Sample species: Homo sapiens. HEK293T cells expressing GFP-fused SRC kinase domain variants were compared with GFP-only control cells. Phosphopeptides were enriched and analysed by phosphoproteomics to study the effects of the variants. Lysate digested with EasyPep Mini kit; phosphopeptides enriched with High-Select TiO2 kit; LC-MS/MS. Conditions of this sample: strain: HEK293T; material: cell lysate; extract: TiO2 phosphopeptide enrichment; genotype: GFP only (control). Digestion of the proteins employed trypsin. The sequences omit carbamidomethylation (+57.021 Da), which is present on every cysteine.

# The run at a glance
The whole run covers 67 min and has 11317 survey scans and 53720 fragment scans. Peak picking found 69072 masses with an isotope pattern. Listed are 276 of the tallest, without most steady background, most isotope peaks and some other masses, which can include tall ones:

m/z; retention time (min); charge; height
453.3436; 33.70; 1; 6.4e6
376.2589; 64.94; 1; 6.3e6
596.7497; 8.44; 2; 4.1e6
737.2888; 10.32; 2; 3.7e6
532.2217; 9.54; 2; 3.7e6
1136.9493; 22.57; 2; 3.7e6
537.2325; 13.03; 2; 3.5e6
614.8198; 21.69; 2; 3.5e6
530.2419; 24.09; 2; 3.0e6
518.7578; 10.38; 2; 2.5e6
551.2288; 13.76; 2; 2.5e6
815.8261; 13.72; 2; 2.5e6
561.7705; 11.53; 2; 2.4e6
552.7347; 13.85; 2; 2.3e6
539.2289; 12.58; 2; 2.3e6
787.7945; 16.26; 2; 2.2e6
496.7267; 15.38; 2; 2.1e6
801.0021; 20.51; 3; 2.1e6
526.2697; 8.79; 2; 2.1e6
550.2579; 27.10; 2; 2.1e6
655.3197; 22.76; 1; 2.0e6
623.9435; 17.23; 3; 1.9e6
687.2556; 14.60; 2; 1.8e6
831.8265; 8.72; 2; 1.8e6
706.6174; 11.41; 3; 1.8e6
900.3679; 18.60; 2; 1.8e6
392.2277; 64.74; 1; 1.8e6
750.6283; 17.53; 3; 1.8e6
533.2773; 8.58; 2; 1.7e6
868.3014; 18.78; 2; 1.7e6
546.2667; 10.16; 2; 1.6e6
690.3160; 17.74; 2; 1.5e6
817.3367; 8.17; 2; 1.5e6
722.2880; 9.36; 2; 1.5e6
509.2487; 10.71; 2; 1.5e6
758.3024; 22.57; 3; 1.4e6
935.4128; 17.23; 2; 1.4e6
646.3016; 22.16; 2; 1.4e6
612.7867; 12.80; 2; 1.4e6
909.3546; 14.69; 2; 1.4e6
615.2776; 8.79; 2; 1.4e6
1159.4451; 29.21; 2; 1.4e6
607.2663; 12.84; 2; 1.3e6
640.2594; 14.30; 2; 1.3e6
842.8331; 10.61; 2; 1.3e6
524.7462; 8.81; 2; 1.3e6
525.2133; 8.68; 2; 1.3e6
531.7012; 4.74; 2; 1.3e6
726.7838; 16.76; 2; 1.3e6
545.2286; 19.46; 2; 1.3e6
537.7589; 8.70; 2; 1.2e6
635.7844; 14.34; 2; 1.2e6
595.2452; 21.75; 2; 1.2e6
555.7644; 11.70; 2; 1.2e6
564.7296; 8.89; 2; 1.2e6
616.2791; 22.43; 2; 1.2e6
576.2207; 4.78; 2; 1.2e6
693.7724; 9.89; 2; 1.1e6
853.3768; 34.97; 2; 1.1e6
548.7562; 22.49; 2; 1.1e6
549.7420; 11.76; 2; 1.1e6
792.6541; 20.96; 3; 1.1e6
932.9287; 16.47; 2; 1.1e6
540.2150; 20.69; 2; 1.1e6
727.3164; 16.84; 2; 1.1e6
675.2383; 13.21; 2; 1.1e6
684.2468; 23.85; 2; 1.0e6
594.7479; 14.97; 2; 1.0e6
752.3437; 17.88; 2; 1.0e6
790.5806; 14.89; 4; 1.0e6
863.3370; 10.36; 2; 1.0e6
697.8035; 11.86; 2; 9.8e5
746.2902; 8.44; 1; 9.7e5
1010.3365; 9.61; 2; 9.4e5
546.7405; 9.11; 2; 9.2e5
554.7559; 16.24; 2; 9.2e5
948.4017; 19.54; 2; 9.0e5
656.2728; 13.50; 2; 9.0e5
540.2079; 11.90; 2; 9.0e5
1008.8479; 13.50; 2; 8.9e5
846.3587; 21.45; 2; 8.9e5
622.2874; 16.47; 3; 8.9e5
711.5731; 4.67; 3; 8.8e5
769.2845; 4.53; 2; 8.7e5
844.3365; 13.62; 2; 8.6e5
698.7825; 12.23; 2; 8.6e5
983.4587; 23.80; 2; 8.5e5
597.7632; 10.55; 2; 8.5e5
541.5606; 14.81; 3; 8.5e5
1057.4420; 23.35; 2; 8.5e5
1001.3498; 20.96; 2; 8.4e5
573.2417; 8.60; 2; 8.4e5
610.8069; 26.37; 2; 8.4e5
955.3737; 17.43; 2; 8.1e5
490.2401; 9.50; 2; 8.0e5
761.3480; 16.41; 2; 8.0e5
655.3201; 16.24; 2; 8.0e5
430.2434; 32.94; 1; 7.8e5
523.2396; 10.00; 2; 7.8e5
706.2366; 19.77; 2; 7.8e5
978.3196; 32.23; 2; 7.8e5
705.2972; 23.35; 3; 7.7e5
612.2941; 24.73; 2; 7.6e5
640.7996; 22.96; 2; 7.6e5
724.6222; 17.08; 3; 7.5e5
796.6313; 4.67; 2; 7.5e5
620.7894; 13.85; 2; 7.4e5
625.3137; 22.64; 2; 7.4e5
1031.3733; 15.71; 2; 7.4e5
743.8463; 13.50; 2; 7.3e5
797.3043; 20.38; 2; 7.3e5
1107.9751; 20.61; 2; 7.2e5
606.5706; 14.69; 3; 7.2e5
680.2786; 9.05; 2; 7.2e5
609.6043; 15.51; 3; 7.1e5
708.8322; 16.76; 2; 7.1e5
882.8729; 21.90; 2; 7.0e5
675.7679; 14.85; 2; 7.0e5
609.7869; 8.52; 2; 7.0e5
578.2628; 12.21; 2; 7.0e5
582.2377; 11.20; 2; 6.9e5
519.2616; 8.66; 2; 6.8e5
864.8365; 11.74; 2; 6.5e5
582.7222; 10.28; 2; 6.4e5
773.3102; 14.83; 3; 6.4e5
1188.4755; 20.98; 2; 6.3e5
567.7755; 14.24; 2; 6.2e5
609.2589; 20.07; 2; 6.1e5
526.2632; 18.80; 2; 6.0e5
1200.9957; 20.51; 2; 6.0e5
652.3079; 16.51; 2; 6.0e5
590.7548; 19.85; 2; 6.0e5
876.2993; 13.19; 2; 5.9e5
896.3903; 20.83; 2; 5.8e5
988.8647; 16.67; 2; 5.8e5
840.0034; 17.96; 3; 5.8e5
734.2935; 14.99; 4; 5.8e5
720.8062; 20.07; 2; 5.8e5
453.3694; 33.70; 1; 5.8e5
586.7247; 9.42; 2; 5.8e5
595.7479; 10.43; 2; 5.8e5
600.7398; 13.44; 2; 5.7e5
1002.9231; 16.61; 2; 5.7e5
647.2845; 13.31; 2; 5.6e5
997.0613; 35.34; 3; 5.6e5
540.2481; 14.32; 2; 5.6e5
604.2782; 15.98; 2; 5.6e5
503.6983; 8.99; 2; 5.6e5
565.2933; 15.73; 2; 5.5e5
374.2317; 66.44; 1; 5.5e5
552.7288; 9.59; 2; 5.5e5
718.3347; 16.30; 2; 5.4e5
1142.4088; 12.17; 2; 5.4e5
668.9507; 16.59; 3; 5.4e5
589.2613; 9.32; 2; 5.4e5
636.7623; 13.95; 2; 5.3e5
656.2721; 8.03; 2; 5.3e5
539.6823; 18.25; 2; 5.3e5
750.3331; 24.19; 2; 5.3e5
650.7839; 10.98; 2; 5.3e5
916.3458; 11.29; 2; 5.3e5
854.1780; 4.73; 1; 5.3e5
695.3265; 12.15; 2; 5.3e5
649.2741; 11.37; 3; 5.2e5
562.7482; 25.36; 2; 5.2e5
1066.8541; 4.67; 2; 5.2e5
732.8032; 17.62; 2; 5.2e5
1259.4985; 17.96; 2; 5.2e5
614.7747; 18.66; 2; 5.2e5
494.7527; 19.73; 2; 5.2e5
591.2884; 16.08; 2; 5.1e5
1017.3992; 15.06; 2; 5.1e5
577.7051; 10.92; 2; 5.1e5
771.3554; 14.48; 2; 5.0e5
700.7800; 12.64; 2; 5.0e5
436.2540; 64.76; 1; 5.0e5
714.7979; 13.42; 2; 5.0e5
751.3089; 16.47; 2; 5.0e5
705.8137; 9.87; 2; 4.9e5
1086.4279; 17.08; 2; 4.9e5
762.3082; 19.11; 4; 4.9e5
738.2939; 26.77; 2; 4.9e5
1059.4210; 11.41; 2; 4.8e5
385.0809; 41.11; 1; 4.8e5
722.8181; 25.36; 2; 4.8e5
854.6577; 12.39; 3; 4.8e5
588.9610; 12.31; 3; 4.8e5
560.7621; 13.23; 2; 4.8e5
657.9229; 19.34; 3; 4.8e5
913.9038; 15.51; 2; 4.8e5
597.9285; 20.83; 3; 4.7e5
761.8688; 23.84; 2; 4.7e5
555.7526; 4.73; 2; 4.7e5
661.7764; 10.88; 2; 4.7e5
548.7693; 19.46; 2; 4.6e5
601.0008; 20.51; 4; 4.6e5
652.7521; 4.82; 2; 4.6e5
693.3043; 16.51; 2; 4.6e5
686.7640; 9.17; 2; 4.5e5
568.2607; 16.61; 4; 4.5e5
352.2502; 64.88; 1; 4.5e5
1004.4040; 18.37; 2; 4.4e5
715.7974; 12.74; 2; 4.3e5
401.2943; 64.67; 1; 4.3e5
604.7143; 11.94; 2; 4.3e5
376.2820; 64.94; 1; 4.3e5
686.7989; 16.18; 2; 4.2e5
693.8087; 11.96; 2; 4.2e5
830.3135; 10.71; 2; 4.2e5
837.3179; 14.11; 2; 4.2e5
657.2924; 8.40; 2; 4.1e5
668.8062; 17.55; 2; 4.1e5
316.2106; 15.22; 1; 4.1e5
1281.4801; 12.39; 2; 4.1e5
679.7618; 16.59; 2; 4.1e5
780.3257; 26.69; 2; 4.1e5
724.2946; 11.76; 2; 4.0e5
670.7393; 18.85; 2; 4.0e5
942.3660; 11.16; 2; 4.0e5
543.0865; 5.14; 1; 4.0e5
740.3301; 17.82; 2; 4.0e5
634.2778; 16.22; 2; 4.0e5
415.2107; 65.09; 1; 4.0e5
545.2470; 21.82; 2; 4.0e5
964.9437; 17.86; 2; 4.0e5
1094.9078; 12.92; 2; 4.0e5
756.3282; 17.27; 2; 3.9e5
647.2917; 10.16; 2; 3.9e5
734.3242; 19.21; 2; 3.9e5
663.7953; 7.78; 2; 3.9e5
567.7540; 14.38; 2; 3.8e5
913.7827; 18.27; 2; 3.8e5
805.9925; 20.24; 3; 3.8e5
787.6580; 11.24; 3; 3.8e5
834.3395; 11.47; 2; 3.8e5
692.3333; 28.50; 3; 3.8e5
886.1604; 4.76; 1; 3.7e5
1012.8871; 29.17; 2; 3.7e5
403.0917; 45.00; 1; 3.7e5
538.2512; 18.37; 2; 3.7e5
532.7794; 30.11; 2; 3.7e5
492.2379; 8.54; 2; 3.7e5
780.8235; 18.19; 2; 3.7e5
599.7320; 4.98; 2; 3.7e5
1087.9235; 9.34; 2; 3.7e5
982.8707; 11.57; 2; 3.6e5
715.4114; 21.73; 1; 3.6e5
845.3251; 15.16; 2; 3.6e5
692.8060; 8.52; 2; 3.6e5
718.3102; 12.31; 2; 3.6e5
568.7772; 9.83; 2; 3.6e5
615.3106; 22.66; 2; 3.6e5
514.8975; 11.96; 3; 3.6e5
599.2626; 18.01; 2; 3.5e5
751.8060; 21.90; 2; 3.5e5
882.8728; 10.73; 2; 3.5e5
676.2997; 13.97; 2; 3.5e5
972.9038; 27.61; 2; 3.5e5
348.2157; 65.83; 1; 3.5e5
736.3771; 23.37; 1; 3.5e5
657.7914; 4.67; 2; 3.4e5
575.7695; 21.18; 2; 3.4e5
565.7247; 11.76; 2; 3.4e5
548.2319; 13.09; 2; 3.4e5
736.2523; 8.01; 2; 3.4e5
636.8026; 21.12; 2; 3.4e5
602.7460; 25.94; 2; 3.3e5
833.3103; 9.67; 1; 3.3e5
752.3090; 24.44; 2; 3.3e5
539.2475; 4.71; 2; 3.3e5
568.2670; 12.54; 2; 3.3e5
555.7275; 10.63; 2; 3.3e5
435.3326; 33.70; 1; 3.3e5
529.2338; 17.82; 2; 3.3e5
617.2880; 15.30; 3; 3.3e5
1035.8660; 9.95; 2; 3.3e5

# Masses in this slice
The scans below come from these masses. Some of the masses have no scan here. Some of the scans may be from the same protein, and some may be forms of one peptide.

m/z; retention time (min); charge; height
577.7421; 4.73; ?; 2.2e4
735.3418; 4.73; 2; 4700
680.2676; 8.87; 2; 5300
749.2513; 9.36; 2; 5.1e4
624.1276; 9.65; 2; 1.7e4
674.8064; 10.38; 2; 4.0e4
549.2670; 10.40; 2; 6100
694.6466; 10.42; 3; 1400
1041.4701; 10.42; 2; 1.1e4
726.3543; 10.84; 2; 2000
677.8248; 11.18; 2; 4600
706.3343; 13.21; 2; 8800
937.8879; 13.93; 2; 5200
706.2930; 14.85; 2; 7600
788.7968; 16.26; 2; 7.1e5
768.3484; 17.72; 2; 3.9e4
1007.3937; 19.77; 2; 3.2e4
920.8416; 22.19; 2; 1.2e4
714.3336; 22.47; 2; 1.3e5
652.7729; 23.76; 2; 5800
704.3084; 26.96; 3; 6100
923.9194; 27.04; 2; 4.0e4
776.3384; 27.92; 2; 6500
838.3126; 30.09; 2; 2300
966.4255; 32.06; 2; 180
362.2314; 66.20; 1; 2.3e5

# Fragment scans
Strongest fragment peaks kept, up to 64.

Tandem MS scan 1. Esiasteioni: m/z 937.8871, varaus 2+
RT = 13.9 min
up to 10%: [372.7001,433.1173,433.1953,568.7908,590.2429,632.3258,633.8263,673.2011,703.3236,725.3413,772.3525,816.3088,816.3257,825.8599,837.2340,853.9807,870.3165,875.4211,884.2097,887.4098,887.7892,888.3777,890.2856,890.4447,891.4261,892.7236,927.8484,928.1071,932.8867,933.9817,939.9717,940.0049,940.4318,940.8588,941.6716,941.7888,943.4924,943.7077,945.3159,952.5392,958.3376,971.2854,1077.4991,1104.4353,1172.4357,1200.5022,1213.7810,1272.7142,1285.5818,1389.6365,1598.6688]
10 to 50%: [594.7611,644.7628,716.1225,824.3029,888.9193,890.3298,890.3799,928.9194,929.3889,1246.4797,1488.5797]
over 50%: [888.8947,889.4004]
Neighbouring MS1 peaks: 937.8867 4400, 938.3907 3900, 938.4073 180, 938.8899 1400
Matched peaks: y6 at 632.3258, y10 at 1172.4357, b6 at 590.2429, b7 at 703.3236, b8 at 870.3165, y13-H3PO4 at 1389.6365, b8-H3PO4 at 772.3525, precursor-H3PO4²⁺ at 888.8947, precursor-NH3²⁺ at 929.3889, precursor-H3PO4²⁺ iso1 at 889.4004
Candidates, best first:
* SKGDSDIS[Phospho]DEEAAQQSK (prob. 0.90)
Protein: Zinc finger CCCH domain-containing protein 13 (ZC3H13, Q5T200)

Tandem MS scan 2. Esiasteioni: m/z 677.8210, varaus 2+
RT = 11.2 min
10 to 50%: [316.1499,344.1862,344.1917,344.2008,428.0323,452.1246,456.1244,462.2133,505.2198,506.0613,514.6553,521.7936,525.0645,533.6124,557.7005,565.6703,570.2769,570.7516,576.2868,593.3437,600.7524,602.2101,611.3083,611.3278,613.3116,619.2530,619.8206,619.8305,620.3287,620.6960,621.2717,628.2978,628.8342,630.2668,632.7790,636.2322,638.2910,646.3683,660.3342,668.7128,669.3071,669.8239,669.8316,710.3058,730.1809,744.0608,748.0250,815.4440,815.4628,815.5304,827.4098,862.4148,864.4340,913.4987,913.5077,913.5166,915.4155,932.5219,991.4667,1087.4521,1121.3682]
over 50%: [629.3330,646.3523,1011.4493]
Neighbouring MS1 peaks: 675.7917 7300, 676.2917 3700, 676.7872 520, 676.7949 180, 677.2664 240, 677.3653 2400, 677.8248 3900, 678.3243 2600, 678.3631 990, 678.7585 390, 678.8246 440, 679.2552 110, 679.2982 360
Matched peaks: y6 at 646.3523, y9 at 1011.4493, y10²⁺ at 570.2769, b3 at 344.1917, y6-NH3 at 629.3330, b6-H3PO4 at 611.3083, precursor-H3PO4²⁺ at 628.8342, precursor-NH3²⁺ at 669.3071
Candidates, best first:
* TNKPST[Phospho]PTTATR (prob. 0.60)
* TNKPS[Phospho]TPTTATR (prob. 0.30)
Positional isomers that this scan does not fully resolve.
Protein: Spastin (SPAST, Q9UBP0)

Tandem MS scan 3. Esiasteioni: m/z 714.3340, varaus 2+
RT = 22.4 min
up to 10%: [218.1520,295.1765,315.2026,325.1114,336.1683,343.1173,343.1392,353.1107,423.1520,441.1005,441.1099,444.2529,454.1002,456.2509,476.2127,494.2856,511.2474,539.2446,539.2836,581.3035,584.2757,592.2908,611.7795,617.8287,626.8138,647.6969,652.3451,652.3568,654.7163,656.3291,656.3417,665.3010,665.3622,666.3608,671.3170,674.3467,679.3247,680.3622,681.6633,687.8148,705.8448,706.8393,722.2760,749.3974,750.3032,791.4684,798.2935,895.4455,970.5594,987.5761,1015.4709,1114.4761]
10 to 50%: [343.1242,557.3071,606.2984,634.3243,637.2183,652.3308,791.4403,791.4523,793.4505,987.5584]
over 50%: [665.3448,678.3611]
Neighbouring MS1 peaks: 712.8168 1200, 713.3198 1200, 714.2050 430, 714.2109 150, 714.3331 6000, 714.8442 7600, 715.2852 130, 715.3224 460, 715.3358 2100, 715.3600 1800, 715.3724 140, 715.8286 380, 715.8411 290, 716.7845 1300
Matched peaks: y2 at 218.1520, y3 at 315.2026, y4 at 444.2529, y5 at 581.3035, y6 at 678.3611, y7 at 791.4403, y9 at 987.5584, y9²⁺ at 494.2856, y11²⁺ at 606.2984, b4 at 441.1005, b6 at 637.2183, b7 at 750.3032, y11-H3PO4²⁺ at 557.3071, b4-H3PO4 at 343.1242, b6-H3PO4 at 539.2446, b7-H3PO4 at 652.3308, b8-H3PO4 at 749.3974, b10-H3PO4 at 1015.4709, b12-H3PO4²⁺ at 592.2908, precursor-H3PO4²⁺ at 665.3448
Candidates, best first:
* SEGS[Phospho]PVLPHEPAK (prob. 0.99)
Protein: TRAF2 and NCK-interacting protein kinase (TNIK, Q9UKE5)

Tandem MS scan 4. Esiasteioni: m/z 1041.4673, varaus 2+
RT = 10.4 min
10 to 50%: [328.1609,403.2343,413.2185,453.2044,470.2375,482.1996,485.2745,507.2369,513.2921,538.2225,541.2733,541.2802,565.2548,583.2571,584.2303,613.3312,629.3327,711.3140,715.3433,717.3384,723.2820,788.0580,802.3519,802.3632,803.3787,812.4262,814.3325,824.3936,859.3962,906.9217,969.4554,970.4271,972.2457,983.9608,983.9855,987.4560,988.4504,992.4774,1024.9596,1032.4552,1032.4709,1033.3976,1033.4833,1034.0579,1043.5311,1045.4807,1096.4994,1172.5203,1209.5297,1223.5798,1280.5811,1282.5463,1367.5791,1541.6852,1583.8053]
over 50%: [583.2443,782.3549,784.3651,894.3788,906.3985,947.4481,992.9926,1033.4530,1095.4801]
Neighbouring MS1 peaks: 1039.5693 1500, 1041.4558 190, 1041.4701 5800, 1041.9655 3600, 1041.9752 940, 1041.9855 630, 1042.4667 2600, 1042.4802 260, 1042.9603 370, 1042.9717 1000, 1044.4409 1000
Matched peaks: y4 at 482.1996, y5 at 583.2443, y6 at 711.3140, y7 at 782.3549, y10 at 1095.4801, y12 at 1280.5811, y13 at 1367.5791, y15 at 1541.6852, y18²⁺ at 906.3985, y19²⁺ at 970.4271, b5 at 470.2375, b6 at 541.2733, b8 at 715.3433, b9 at 802.3632, b10 at 859.3962, b11 at 987.4560, b13 at 1172.5203, y5-H3PO4 at 485.2745, y6-H3PO4 at 613.3312, y8-H3PO4 at 812.4262, b5-NH3 at 453.2044, b9-H2O at 784.3651, b11-H2O at 969.4554, precursor-H3PO4²⁺ at 992.4774, precursor-H2O²⁺ at 1032.4552, AQQ internal at 328.1609
Candidates, best first:
* AAQQAASSSGQGQQAQTPT[Phospho]GK (prob. 0.95)
Protein: Casein kinase I isoform alpha (CSNK1A1, P48729)

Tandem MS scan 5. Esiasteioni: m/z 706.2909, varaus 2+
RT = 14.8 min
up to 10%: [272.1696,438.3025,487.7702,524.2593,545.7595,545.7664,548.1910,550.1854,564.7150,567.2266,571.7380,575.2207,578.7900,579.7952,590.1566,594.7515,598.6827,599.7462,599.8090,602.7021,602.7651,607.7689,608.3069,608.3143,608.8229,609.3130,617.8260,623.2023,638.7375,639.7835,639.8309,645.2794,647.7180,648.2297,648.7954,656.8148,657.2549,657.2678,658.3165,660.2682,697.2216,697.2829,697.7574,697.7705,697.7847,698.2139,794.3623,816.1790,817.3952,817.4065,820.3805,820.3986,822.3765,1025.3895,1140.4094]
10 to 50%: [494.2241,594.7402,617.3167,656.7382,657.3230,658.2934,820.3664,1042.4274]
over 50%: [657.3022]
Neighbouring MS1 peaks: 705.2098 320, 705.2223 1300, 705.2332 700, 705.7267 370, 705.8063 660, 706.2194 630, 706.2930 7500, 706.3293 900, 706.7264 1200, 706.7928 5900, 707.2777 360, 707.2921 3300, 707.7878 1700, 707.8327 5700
Matched peaks: y2 at 272.1696, y5 at 567.2266, y8 at 820.3664, b10 at 1140.4094, b4-H3PO4 at 494.2241, b10-H3PO4 at 1042.4274, precursor-H3PO4²⁺ at 657.3022, precursor-H2O²⁺ at 697.2829, precursor-NH3²⁺ at 697.7705
Candidates, best first:
* HRMS[Phospho]PGVAGS[Phospho]PR (prob. 0.90)
Protein: Nuclear receptor coactivator 2 (NCOA2, Q15596)

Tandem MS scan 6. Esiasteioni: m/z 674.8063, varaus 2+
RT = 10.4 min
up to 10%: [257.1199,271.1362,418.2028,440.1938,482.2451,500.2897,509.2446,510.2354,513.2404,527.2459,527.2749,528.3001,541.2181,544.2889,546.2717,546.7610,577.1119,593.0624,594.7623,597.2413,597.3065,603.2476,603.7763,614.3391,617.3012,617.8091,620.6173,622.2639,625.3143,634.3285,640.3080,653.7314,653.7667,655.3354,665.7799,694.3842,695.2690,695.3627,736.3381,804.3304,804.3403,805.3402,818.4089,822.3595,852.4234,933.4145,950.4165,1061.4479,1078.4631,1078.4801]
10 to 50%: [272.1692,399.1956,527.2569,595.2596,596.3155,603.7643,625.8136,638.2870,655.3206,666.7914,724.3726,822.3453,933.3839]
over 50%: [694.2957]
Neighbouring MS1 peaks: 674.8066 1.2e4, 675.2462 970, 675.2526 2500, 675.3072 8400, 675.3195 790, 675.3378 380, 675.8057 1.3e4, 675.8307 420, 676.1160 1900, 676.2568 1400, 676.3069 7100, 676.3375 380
Matched peaks: y2 at 272.1692, y5 at 597.2413, y6 at 694.2957, y7 at 822.3453, y8 at 950.4165, y9 at 1078.4631, y10²⁺ at 603.7643, b3 at 271.1362, b4 at 399.1956, b5 at 527.2569, b6 at 655.3206, y6-H3PO4 at 596.3155, y7-H3PO4 at 724.3726, y7-H2O at 804.3403, y8-H3PO4 at 852.4234, y8-NH3 at 933.3839, y9-NH3 at 1061.4479, y10-H2O²⁺ at 594.7623, y10-NH3²⁺ at 595.2596, b5-H2O at 509.2446, b5-NH3 at 510.2354, b6-NH3 at 638.2870, b8-NH3 at 822.3595, precursor-H3PO4²⁺ at 625.8136, QQQQ internal at 513.2404
Candidates, best first:
* AAQQQQPSAS[Phospho]PR (prob. 0.95)
Protein: Protein polybromo-1 (PBRM1, Q86U86)

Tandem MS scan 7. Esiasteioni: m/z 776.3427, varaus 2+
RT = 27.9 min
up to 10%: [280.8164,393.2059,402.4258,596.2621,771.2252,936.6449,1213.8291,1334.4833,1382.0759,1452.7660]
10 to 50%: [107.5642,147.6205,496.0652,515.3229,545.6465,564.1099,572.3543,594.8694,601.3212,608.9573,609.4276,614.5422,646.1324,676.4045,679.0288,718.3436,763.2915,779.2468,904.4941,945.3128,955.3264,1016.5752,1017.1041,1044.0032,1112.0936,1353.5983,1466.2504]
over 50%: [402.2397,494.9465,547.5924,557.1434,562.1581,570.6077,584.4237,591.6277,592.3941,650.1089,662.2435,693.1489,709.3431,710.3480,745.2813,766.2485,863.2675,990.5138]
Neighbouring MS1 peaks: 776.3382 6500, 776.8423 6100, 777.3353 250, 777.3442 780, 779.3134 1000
Matched peaks: y3 at 402.2397, y4 at 515.3229, y5 at 572.3543, y9 at 990.5138, b5 at 562.1581
Candidates, best first:
* [Gln->pyro-Glu]-QPS[Phospho]DASETTGLVQR (prob. 0.85)
Protein: Rho guanine nucleotide exchange factor 11 (ARHGEF11, O15085)

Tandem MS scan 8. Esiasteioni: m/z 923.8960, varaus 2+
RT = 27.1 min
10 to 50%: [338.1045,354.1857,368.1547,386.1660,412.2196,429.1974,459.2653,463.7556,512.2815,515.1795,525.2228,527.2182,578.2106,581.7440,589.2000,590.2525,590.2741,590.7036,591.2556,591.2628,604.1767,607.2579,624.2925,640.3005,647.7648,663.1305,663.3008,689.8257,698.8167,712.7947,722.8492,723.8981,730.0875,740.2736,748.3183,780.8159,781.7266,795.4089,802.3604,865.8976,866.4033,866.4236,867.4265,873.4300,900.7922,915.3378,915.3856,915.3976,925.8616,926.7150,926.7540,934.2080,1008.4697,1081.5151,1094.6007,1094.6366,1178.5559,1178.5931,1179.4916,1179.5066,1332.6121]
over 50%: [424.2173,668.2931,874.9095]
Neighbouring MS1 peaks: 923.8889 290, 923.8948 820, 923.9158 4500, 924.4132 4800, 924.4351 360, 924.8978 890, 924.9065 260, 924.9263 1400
Matched peaks: y4 at 515.1795, y10 at 1179.5066, y10²⁺ at 590.2525, y11²⁺ at 647.7648, b4 at 424.2173, b6 at 668.2931, b12 at 1332.6121, y10-H3PO4 at 1081.5151, y10-NH3²⁺ at 581.7440, y12-H3PO4²⁺ at 663.3008, y13-H3PO4²⁺ at 698.8167, b7-NH3 at 748.3183, precursor-H3PO4²⁺ at 874.9095, precursor-NH3²⁺ at 915.3856, IAED internal at 429.1974
Candidates, best first:
* [Gln->pyro-Glu]-QQIAEDPELTHSS[Phospho]SNK (prob. 0.25)
* [Gln->pyro-Glu]-QQIAEDPELTHS[Phospho]SSNK (prob. 0.25)
* [Gln->pyro-Glu]-QQIAEDPELTHSSS[Phospho]NK (prob. 0.25)
* [Gln->pyro-Glu]-QQIAEDPELT[Phospho]HSSSNK (prob. 0.10)
Positional isomers that this scan does not fully resolve.
Protein: Ras-related protein Rab-23 (RAB23, Q9ULC3)

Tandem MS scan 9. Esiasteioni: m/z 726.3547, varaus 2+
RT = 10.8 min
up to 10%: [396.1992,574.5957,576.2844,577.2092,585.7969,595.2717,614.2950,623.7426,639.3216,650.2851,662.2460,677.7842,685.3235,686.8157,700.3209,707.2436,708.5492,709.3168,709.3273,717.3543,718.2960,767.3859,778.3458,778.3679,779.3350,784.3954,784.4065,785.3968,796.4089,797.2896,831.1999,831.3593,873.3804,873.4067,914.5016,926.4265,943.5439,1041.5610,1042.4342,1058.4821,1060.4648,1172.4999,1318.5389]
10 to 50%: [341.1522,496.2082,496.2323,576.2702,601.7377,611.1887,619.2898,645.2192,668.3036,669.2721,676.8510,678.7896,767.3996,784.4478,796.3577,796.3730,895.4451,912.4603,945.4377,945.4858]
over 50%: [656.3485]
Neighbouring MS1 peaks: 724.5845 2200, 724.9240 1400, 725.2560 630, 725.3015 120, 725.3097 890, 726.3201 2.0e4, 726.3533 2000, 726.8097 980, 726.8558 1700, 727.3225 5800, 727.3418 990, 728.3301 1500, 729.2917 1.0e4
Matched peaks: none
Candidates, best first: no reliable match

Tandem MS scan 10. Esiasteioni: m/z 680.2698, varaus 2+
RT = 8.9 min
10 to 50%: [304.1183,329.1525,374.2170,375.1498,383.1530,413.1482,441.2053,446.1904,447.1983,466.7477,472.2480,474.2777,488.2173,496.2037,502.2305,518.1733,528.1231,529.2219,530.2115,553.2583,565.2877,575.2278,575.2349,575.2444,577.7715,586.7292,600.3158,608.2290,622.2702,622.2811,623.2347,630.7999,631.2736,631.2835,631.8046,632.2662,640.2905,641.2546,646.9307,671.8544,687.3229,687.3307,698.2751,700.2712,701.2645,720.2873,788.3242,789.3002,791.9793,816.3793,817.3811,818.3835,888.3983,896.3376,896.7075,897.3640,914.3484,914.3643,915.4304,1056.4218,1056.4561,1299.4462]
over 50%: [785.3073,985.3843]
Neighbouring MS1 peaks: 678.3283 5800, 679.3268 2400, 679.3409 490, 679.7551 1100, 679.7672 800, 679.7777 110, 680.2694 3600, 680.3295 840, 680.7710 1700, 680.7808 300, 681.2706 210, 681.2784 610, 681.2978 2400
Matched peaks: y5 at 641.2546, y6 at 698.2751, y7 at 785.3073, y8 at 914.3484, y9 at 985.3843, y10 at 1056.4218, b4 at 375.1498, b5 at 446.1904, b6 at 575.2278, y7-H3PO4 at 687.3307, y8-H3PO4 at 816.3793, y8-H2O at 896.3376, b8-H2O at 701.2645, precursor-H3PO4²⁺ at 631.2835, y8-H3PO4 iso1 at 817.3811
Candidates, best first:
* SSEAAESGS[Phospho]PETK (prob. 0.70)
* SSEAAESGSPET[Phospho]K (prob. 0.30)
Positional isomers that this scan does not fully resolve.
Protein: Small ribosomal subunit protein mS22 (MRPS22, P82650)

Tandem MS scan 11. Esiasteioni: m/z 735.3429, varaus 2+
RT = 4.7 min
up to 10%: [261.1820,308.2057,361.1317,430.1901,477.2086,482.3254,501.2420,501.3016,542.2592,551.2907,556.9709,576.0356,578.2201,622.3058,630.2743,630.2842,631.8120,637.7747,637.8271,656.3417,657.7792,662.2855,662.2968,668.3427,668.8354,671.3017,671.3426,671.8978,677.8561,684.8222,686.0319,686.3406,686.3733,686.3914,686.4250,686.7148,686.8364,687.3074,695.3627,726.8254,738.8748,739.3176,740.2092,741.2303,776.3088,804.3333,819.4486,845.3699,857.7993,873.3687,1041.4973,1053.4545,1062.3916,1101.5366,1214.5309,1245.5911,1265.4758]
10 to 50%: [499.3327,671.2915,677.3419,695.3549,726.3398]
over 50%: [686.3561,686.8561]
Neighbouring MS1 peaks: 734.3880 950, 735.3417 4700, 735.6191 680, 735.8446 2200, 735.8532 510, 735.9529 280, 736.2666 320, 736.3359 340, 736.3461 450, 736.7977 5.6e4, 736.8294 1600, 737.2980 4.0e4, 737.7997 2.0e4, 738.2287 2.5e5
Matched peaks: y4 at 499.3327, b4 at 501.2420, b5 at 630.2842, b7 at 804.3333, b11²⁺ at 662.2855, y10-H3PO4 at 1101.5366, y10-H3PO4²⁺ at 551.2907, b8-H3PO4 at 873.3687, precursor-H3PO4²⁺ at 686.3561, precursor-H2O²⁺ at 726.3398, precursor-NH3²⁺ at 726.8254
Candidates, best first:
* RNTEESSS[Phospho]PVRK (prob. 0.85)
* RNTEES[Phospho]SSPVRK (prob. 0.10)
* RNTEESS[Phospho]SPVRK (prob. 0.05)
Positional isomers that this scan does not fully resolve.
Protein: Zinc finger CCCH domain-containing protein 13 (ZC3H13, Q5T200)

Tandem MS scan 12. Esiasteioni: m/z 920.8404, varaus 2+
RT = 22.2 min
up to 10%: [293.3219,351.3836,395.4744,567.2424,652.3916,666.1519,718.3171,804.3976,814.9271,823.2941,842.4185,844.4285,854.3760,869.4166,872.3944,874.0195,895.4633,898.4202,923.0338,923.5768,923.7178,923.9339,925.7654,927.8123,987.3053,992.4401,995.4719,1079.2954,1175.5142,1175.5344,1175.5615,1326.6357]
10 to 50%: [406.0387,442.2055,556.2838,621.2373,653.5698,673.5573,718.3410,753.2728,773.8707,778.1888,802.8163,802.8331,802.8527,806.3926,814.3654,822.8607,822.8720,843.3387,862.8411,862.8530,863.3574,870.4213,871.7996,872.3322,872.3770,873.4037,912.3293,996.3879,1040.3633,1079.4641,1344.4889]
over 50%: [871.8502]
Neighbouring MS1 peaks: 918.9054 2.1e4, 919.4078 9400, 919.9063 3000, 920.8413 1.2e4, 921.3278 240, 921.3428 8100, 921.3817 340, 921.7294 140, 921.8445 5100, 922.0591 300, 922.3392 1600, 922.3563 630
Matched peaks: none
Candidates, best first: no reliable match

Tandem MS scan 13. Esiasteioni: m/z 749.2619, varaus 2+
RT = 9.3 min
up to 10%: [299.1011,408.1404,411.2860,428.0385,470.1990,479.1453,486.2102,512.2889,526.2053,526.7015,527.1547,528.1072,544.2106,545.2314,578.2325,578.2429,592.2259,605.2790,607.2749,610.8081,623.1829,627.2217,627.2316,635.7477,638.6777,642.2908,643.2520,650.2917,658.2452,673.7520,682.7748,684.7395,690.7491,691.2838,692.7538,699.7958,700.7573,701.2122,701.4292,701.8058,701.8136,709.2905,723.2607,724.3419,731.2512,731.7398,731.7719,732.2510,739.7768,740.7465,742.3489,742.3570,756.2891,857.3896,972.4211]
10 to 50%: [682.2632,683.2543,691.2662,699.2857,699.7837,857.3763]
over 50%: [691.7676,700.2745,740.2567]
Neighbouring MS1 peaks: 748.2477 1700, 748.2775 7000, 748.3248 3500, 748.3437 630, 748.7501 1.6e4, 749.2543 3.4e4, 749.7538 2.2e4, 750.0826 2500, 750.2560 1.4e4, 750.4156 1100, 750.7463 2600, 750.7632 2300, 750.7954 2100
Matched peaks: y4 at 512.2889, y6 at 742.3489, y7 at 857.3763, y8²⁺ at 486.2102, y10²⁺ at 627.2217, y11²⁺ at 684.7395, y6-H2O at 724.3419, y10-H3PO4²⁺ at 578.2325, y11-H3PO4²⁺ at 635.7477, precursor-H3PO4²⁺ at 700.2745, precursor-H2O²⁺ at 740.2567, precursor-NH3²⁺ at 740.7465
Candidates, best first:
* EDS[Phospho]DNDDDTHVR (prob. 0.99)
Protein: Insulin receptor substrate 4 (IRS4, O14654)

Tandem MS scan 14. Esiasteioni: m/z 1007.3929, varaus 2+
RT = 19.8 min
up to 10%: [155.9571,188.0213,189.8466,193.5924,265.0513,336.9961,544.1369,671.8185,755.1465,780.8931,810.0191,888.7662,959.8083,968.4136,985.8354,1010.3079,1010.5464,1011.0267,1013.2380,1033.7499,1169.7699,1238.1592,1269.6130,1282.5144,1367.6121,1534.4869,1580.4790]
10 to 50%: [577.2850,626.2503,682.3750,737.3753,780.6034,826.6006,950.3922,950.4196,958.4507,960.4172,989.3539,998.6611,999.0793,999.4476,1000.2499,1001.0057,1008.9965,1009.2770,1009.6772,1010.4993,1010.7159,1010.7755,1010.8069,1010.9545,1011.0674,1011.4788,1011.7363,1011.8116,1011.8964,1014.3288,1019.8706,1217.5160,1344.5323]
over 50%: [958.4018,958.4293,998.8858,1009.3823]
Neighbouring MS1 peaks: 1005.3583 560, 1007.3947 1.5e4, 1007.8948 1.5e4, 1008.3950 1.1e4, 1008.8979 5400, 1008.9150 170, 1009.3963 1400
Matched peaks: none
Candidates, best first: unidentified

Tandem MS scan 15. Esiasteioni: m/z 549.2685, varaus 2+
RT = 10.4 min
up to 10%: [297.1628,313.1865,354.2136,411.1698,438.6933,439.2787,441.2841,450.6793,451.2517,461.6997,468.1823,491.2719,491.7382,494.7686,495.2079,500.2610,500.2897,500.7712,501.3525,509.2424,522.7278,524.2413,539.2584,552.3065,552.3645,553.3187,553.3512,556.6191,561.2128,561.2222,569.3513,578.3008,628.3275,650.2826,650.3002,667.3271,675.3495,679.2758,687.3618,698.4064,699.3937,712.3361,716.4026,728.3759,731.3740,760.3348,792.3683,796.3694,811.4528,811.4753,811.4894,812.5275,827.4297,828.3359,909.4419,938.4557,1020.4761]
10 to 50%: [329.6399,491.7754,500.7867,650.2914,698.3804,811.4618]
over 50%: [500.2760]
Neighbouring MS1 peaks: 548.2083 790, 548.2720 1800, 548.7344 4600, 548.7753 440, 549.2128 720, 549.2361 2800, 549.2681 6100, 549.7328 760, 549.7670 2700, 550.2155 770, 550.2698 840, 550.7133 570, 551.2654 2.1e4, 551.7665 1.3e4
Matched peaks: y3 at 411.1698, y4 at 539.2584, y5 at 667.3271, y6 at 796.3694, y7 at 909.4419, b6 at 687.3618, y3-H3PO4 at 313.1865, y4-H3PO4 at 441.2841, y5-H3PO4 at 569.3513, y5-NH3 at 650.2914, y6-H3PO4 at 698.3804, y7-H3PO4 at 811.4618, precursor-H3PO4²⁺ at 500.2760, QKP internal at 354.2136
Candidates, best first:
* STLEQKPS[Phospho]K (prob. 0.99)
Protein: CD2-associated protein (CD2AP, Q9Y5K6)

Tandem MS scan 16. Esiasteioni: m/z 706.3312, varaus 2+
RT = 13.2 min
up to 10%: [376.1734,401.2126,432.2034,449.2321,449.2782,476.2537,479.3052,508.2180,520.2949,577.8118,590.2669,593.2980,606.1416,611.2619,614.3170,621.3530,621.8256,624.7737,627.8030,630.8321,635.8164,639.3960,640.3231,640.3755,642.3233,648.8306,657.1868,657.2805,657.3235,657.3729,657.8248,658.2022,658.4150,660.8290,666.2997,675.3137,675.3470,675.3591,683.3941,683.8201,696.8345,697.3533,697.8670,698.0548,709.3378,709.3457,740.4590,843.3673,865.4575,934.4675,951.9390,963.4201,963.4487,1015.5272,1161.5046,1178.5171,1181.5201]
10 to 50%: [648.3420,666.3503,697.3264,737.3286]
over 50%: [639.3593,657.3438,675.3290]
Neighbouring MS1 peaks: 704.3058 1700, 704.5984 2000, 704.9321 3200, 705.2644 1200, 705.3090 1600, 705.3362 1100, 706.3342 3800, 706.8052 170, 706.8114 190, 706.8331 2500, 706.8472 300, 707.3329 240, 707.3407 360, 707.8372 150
Matched peaks: y4 at 449.2321, y6 at 675.3290, b7 at 737.3286, b9 at 963.4201, b11 at 1178.5171, y4-NH3 at 432.2034, y6-H2O at 657.3235, y12-H3PO4²⁺ at 621.8256, b7-H3PO4 at 639.3593, b9-H3PO4 at 865.4575, a7 at 709.3378, precursor-H3PO4²⁺ at 657.3438, precursor-H2O²⁺ at 697.3264
Candidates, best first:
* ASAGRLT[Phospho]PESQSK (prob. 0.65)
* AS[Phospho]AGRLTPESQSK (prob. 0.25)
Positional isomers that this scan does not fully resolve.
Protein: Synaptojanin-1 (SYNJ1, O43426)

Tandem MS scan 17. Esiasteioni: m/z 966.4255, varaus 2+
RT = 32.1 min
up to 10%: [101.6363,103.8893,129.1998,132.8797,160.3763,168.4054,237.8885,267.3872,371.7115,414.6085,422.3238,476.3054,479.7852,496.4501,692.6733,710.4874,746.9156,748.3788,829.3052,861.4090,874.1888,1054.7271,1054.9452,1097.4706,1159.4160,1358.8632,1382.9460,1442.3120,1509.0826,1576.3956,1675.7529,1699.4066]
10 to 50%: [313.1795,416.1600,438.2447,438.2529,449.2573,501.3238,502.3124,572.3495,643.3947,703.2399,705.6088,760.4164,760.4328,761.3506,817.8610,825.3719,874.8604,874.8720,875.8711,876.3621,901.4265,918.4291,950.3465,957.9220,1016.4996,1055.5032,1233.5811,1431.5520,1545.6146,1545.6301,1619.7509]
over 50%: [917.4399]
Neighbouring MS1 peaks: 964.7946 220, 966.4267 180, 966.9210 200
Matched peaks: y5 at 501.3238, y6 at 572.3495, y7 at 643.3947, y10 at 1016.4996, b7 at 829.3052, b13 at 1431.5520, y15-H3PO4²⁺ at 761.3506, y16-H3PO4²⁺ at 825.3719, precursor-H3PO4²⁺ at 917.4399, precursor-NH3²⁺ at 957.9220
Candidates, best first:
* ALQYGS[Phospho]ESEEDAALAAAR (prob. 0.20)
* ALQYGSES[Phospho]EEDAALAAAR (prob. 0.15)
* ALQY[Phospho]GSESEEDAALAAAR (prob. 0.10)
Positional isomers that this scan does not fully resolve.
Protein: Protein polybromo-1 (PBRM1, Q86U86), if the peptide is right

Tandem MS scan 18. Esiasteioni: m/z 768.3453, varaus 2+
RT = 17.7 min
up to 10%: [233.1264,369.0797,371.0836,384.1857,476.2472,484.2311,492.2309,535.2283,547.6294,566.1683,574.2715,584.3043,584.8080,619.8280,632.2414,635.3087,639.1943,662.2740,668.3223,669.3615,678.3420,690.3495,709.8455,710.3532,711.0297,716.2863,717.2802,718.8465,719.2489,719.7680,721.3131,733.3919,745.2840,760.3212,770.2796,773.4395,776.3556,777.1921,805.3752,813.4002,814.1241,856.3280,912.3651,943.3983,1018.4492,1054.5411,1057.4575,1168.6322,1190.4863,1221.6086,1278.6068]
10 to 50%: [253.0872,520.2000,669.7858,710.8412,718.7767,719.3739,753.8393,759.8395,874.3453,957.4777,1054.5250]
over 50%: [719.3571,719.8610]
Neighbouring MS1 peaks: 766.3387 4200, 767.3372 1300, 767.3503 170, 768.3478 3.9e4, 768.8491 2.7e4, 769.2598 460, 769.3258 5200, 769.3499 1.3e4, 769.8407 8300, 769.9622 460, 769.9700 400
Matched peaks: y5 at 476.2472, y8 at 733.3919, y10 at 957.4777, y11 at 1054.5250, y12²⁺ at 584.3043, b3 at 369.0797, b6 at 716.2863, b8 at 874.3453, b4-H3PO4 at 384.1857, b8-H3PO4 at 776.3556, b8-H2O at 856.3280, b12-H3PO4²⁺ at 574.2715, precursor-H3PO4²⁺ at 719.3571, precursor-NH3²⁺ at 759.8395, y12²⁺ iso1 at 584.8080, precursor-H3PO4²⁺ iso1 at 719.8610
Candidates, best first:
* S[Phospho]NSLPHSAVSNAGSK (prob. 0.55)
* SNS[Phospho]LPHSAVSNAGSK (prob. 0.45)
Positional isomers that this scan does not fully resolve.
Protein: WD repeat-containing protein 20 (WDR20, Q8TBZ3)

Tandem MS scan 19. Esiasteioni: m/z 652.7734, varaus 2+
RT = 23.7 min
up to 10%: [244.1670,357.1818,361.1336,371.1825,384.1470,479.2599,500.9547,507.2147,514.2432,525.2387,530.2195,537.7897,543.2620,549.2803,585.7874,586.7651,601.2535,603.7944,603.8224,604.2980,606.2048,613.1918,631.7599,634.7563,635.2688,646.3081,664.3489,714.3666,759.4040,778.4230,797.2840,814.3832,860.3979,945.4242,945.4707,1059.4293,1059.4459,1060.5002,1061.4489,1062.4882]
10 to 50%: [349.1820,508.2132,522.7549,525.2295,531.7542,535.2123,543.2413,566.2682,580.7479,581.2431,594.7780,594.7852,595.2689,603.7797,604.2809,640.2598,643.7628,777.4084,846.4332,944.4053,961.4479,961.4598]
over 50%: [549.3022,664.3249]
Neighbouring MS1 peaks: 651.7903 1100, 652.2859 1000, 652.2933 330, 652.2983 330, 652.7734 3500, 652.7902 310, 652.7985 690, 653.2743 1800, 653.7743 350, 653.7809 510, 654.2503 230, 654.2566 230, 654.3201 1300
Matched peaks: y3 at 349.1820, y5 at 549.3022, y6 at 664.3249, y7 at 777.4084, y8 at 944.4053, y9 at 1059.4293, y9²⁺ at 530.2195, y10²⁺ at 580.7479, b4 at 361.1336, y6-H2O at 646.3081, y7-H2O at 759.4040, y8-H3PO4 at 846.4332, y9-H3PO4 at 961.4598, y10-H3PO4²⁺ at 531.7542, b6-H3PO4 at 543.2413, precursor-H3PO4²⁺ at 603.7797, precursor-H2O²⁺ at 643.7628
Candidates, best first:
* GSTDS[Phospho]LDSLSSR (prob. 0.99)
Protein: Neurabin-1 (PPP1R9A, Q9ULJ8)

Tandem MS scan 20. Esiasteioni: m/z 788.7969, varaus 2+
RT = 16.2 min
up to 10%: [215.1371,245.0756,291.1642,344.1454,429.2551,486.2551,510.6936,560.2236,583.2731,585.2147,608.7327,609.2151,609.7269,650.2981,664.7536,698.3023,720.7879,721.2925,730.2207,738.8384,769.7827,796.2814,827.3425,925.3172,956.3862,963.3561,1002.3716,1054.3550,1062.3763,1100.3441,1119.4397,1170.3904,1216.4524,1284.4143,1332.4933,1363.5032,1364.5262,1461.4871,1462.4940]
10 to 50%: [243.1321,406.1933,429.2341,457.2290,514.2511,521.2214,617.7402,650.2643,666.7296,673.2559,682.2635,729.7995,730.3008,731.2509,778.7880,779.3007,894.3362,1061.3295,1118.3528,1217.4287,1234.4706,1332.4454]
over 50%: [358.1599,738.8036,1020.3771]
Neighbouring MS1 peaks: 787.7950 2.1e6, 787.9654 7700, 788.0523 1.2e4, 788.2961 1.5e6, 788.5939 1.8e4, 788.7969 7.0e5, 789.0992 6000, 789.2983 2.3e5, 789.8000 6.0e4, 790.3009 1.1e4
Matched peaks: y9²⁺ at 609.7269, b7 at 779.3007, b9 at 1054.3550
Candidates, best first:
* DGGELFCCDTCSR (prob. 0.30)
Protein: Nuclear body protein SP140 (SP140, Q13342) (or a close relative), if the peptide is right

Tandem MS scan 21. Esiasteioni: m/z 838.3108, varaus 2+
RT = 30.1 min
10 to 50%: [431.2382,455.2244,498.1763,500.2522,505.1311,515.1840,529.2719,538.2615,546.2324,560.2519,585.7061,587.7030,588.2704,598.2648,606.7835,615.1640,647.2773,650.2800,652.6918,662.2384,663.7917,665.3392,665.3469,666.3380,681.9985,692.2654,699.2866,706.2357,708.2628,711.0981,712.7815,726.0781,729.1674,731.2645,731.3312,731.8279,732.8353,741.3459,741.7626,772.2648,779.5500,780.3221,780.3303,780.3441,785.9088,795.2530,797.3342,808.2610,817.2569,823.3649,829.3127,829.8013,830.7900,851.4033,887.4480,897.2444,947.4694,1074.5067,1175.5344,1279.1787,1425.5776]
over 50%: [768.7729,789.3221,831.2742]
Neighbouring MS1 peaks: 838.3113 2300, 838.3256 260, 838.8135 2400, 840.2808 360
Matched peaks: y3 at 431.2382, y5 at 665.3392, y8 at 947.4694, b4 at 505.1311, b8 at 897.2444, precursor-H3PO4²⁺ at 789.3221, precursor-H2O²⁺ at 829.3127, precursor-NH3²⁺ at 829.8013
Candidates, best first:
* YS[Phospho]SSGS[Phospho]PANSFHFK (prob. 0.20)
* Y[Phospho]SSSGS[Phospho]PANSFHFK (prob. 0.15)
* YSS[Phospho]SGS[Phospho]PANSFHFK (prob. 0.15)
* YS[Phospho]S[Phospho]SGSPANSFHFK (prob. 0.10)
Positional isomers that this scan does not fully resolve.
Protein: Eukaryotic elongation factor 2 kinase (EEF2K, O00418), if the peptide is right

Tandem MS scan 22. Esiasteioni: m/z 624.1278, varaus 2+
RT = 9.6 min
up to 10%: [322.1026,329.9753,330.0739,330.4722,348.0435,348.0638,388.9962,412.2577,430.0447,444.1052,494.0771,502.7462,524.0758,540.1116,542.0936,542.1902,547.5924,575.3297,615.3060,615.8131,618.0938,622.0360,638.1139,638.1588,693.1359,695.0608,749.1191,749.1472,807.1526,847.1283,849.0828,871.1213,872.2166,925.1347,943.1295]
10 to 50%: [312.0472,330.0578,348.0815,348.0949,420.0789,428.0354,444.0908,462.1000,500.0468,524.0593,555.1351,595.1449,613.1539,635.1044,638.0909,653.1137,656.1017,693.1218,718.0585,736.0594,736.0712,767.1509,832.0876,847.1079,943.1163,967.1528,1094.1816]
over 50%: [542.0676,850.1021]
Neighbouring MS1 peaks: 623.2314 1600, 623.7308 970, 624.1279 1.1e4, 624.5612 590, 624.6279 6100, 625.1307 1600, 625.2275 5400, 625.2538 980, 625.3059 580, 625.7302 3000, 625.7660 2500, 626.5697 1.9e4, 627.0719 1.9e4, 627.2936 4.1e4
Matched peaks: none
Candidates, best first: unknown

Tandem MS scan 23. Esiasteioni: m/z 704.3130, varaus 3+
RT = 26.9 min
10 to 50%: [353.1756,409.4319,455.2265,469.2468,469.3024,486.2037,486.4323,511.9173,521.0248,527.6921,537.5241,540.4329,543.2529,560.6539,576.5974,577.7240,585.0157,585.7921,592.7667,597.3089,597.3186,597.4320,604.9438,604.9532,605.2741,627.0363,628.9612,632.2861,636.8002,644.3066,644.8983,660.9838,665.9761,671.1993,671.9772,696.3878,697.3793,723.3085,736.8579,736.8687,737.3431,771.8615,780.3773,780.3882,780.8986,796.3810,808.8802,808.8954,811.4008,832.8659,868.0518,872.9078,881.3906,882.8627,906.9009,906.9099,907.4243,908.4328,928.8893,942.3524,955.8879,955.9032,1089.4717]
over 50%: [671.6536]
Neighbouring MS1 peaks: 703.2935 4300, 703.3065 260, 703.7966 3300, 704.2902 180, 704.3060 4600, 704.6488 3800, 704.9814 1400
Matched peaks: y5 at 469.2468, y6 at 597.3089, y8 at 811.4008, y18²⁺ at 955.9032, b9 at 942.3524, y18-H3PO4²⁺ at 906.9099, b5-H3PO4 at 455.2265, b11-H3PO4 at 1089.4717, precursor-H3PO4³⁺ at 671.6536
Candidates, best first:
* SLS[Phospho]QGSTNSNMLDVQGGAHK (prob. 0.30)
* SLSQGSTNS[Phospho]NMLDVQGGAHK (prob. 0.25)
* SLSQGS[Phospho]TNSNMLDVQGGAHK (prob. 0.20)
* SLSQGST[Phospho]NSNMLDVQGGAHK (prob. 0.10)
Positional isomers that this scan does not fully resolve.
Protein: Rap guanine nucleotide exchange factor 6 (RAPGEF6, Q8TEU7)

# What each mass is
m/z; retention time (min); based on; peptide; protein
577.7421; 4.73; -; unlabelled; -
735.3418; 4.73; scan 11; RNTEESSS[Phospho]PVRK (site uncertain); ZC3H13
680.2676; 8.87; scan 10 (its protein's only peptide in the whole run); SSEAAESGS[Phospho]PETK (site uncertain); MRPS22 (rests on one peptide)
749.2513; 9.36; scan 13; EDS[Phospho]DNDDDTHVR; IRS4
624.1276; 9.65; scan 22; unlabelled; -
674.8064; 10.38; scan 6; AAQQQQPSAS[Phospho]PR; PBRM1
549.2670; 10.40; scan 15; STLEQKPS[Phospho]K; CD2AP
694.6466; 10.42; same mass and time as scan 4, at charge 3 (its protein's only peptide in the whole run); AAQQAASSSGQGQQAQTPT[Phospho]GK; CSNK1A1 (rests on one peptide)
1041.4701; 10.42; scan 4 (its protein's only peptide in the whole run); AAQQAASSSGQGQQAQTPT[Phospho]GK; CSNK1A1 (rests on one peptide)
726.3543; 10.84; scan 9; unlabelled; -
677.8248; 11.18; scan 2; TNKPST[Phospho]PTTATR (site uncertain); SPAST
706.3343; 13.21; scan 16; ASAGRLT[Phospho]PESQSK (site uncertain); SYNJ1
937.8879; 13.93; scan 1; SKGDSDIS[Phospho]DEEAAQQSK; ZC3H13
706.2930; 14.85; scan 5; HRMS[Phospho]PGVAGS[Phospho]PR; NCOA2
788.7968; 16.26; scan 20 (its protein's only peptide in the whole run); DGGELFCCDTCSR (only a guess); SP140 (or a close relative), if the peptide is right (rests on one peptide)
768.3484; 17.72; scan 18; S[Phospho]NSLPHSAVSNAGSK (site uncertain); WDR20
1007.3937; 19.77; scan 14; unlabelled; -
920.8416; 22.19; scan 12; unlabelled; -
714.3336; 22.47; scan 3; SEGS[Phospho]PVLPHEPAK; TNIK
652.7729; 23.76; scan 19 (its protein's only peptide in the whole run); GSTDS[Phospho]LDSLSSR; PPP1R9A (rests on one peptide)
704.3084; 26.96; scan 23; SLS[Phospho]QGSTNSNMLDVQGGAHK (site uncertain); RAPGEF6
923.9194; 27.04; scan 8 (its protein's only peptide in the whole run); [Gln->pyro-Glu]-QQIAEDPELTHSS[Phospho]SNK (site uncertain); RAB23 (rests on one peptide)
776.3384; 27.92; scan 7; [Gln->pyro-Glu]-QPS[Phospho]DASETTGLVQR; ARHGEF11
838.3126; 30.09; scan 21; YS[Phospho]SSGS[Phospho]PANSFHFK (only a guess); EEF2K, if the peptide is right
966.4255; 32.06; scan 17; ALQYGS[Phospho]ESEEDAALAAAR (only a guess); PBRM1, if the peptide is right
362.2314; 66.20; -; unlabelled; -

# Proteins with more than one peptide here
- Scans 1 and 11: 2 peptides of Zinc finger CCCH domain-containing protein 13 (ZC3H13, Q5T200). These scans cover residues 103-114 and 1010-1026 of its 1668 residues.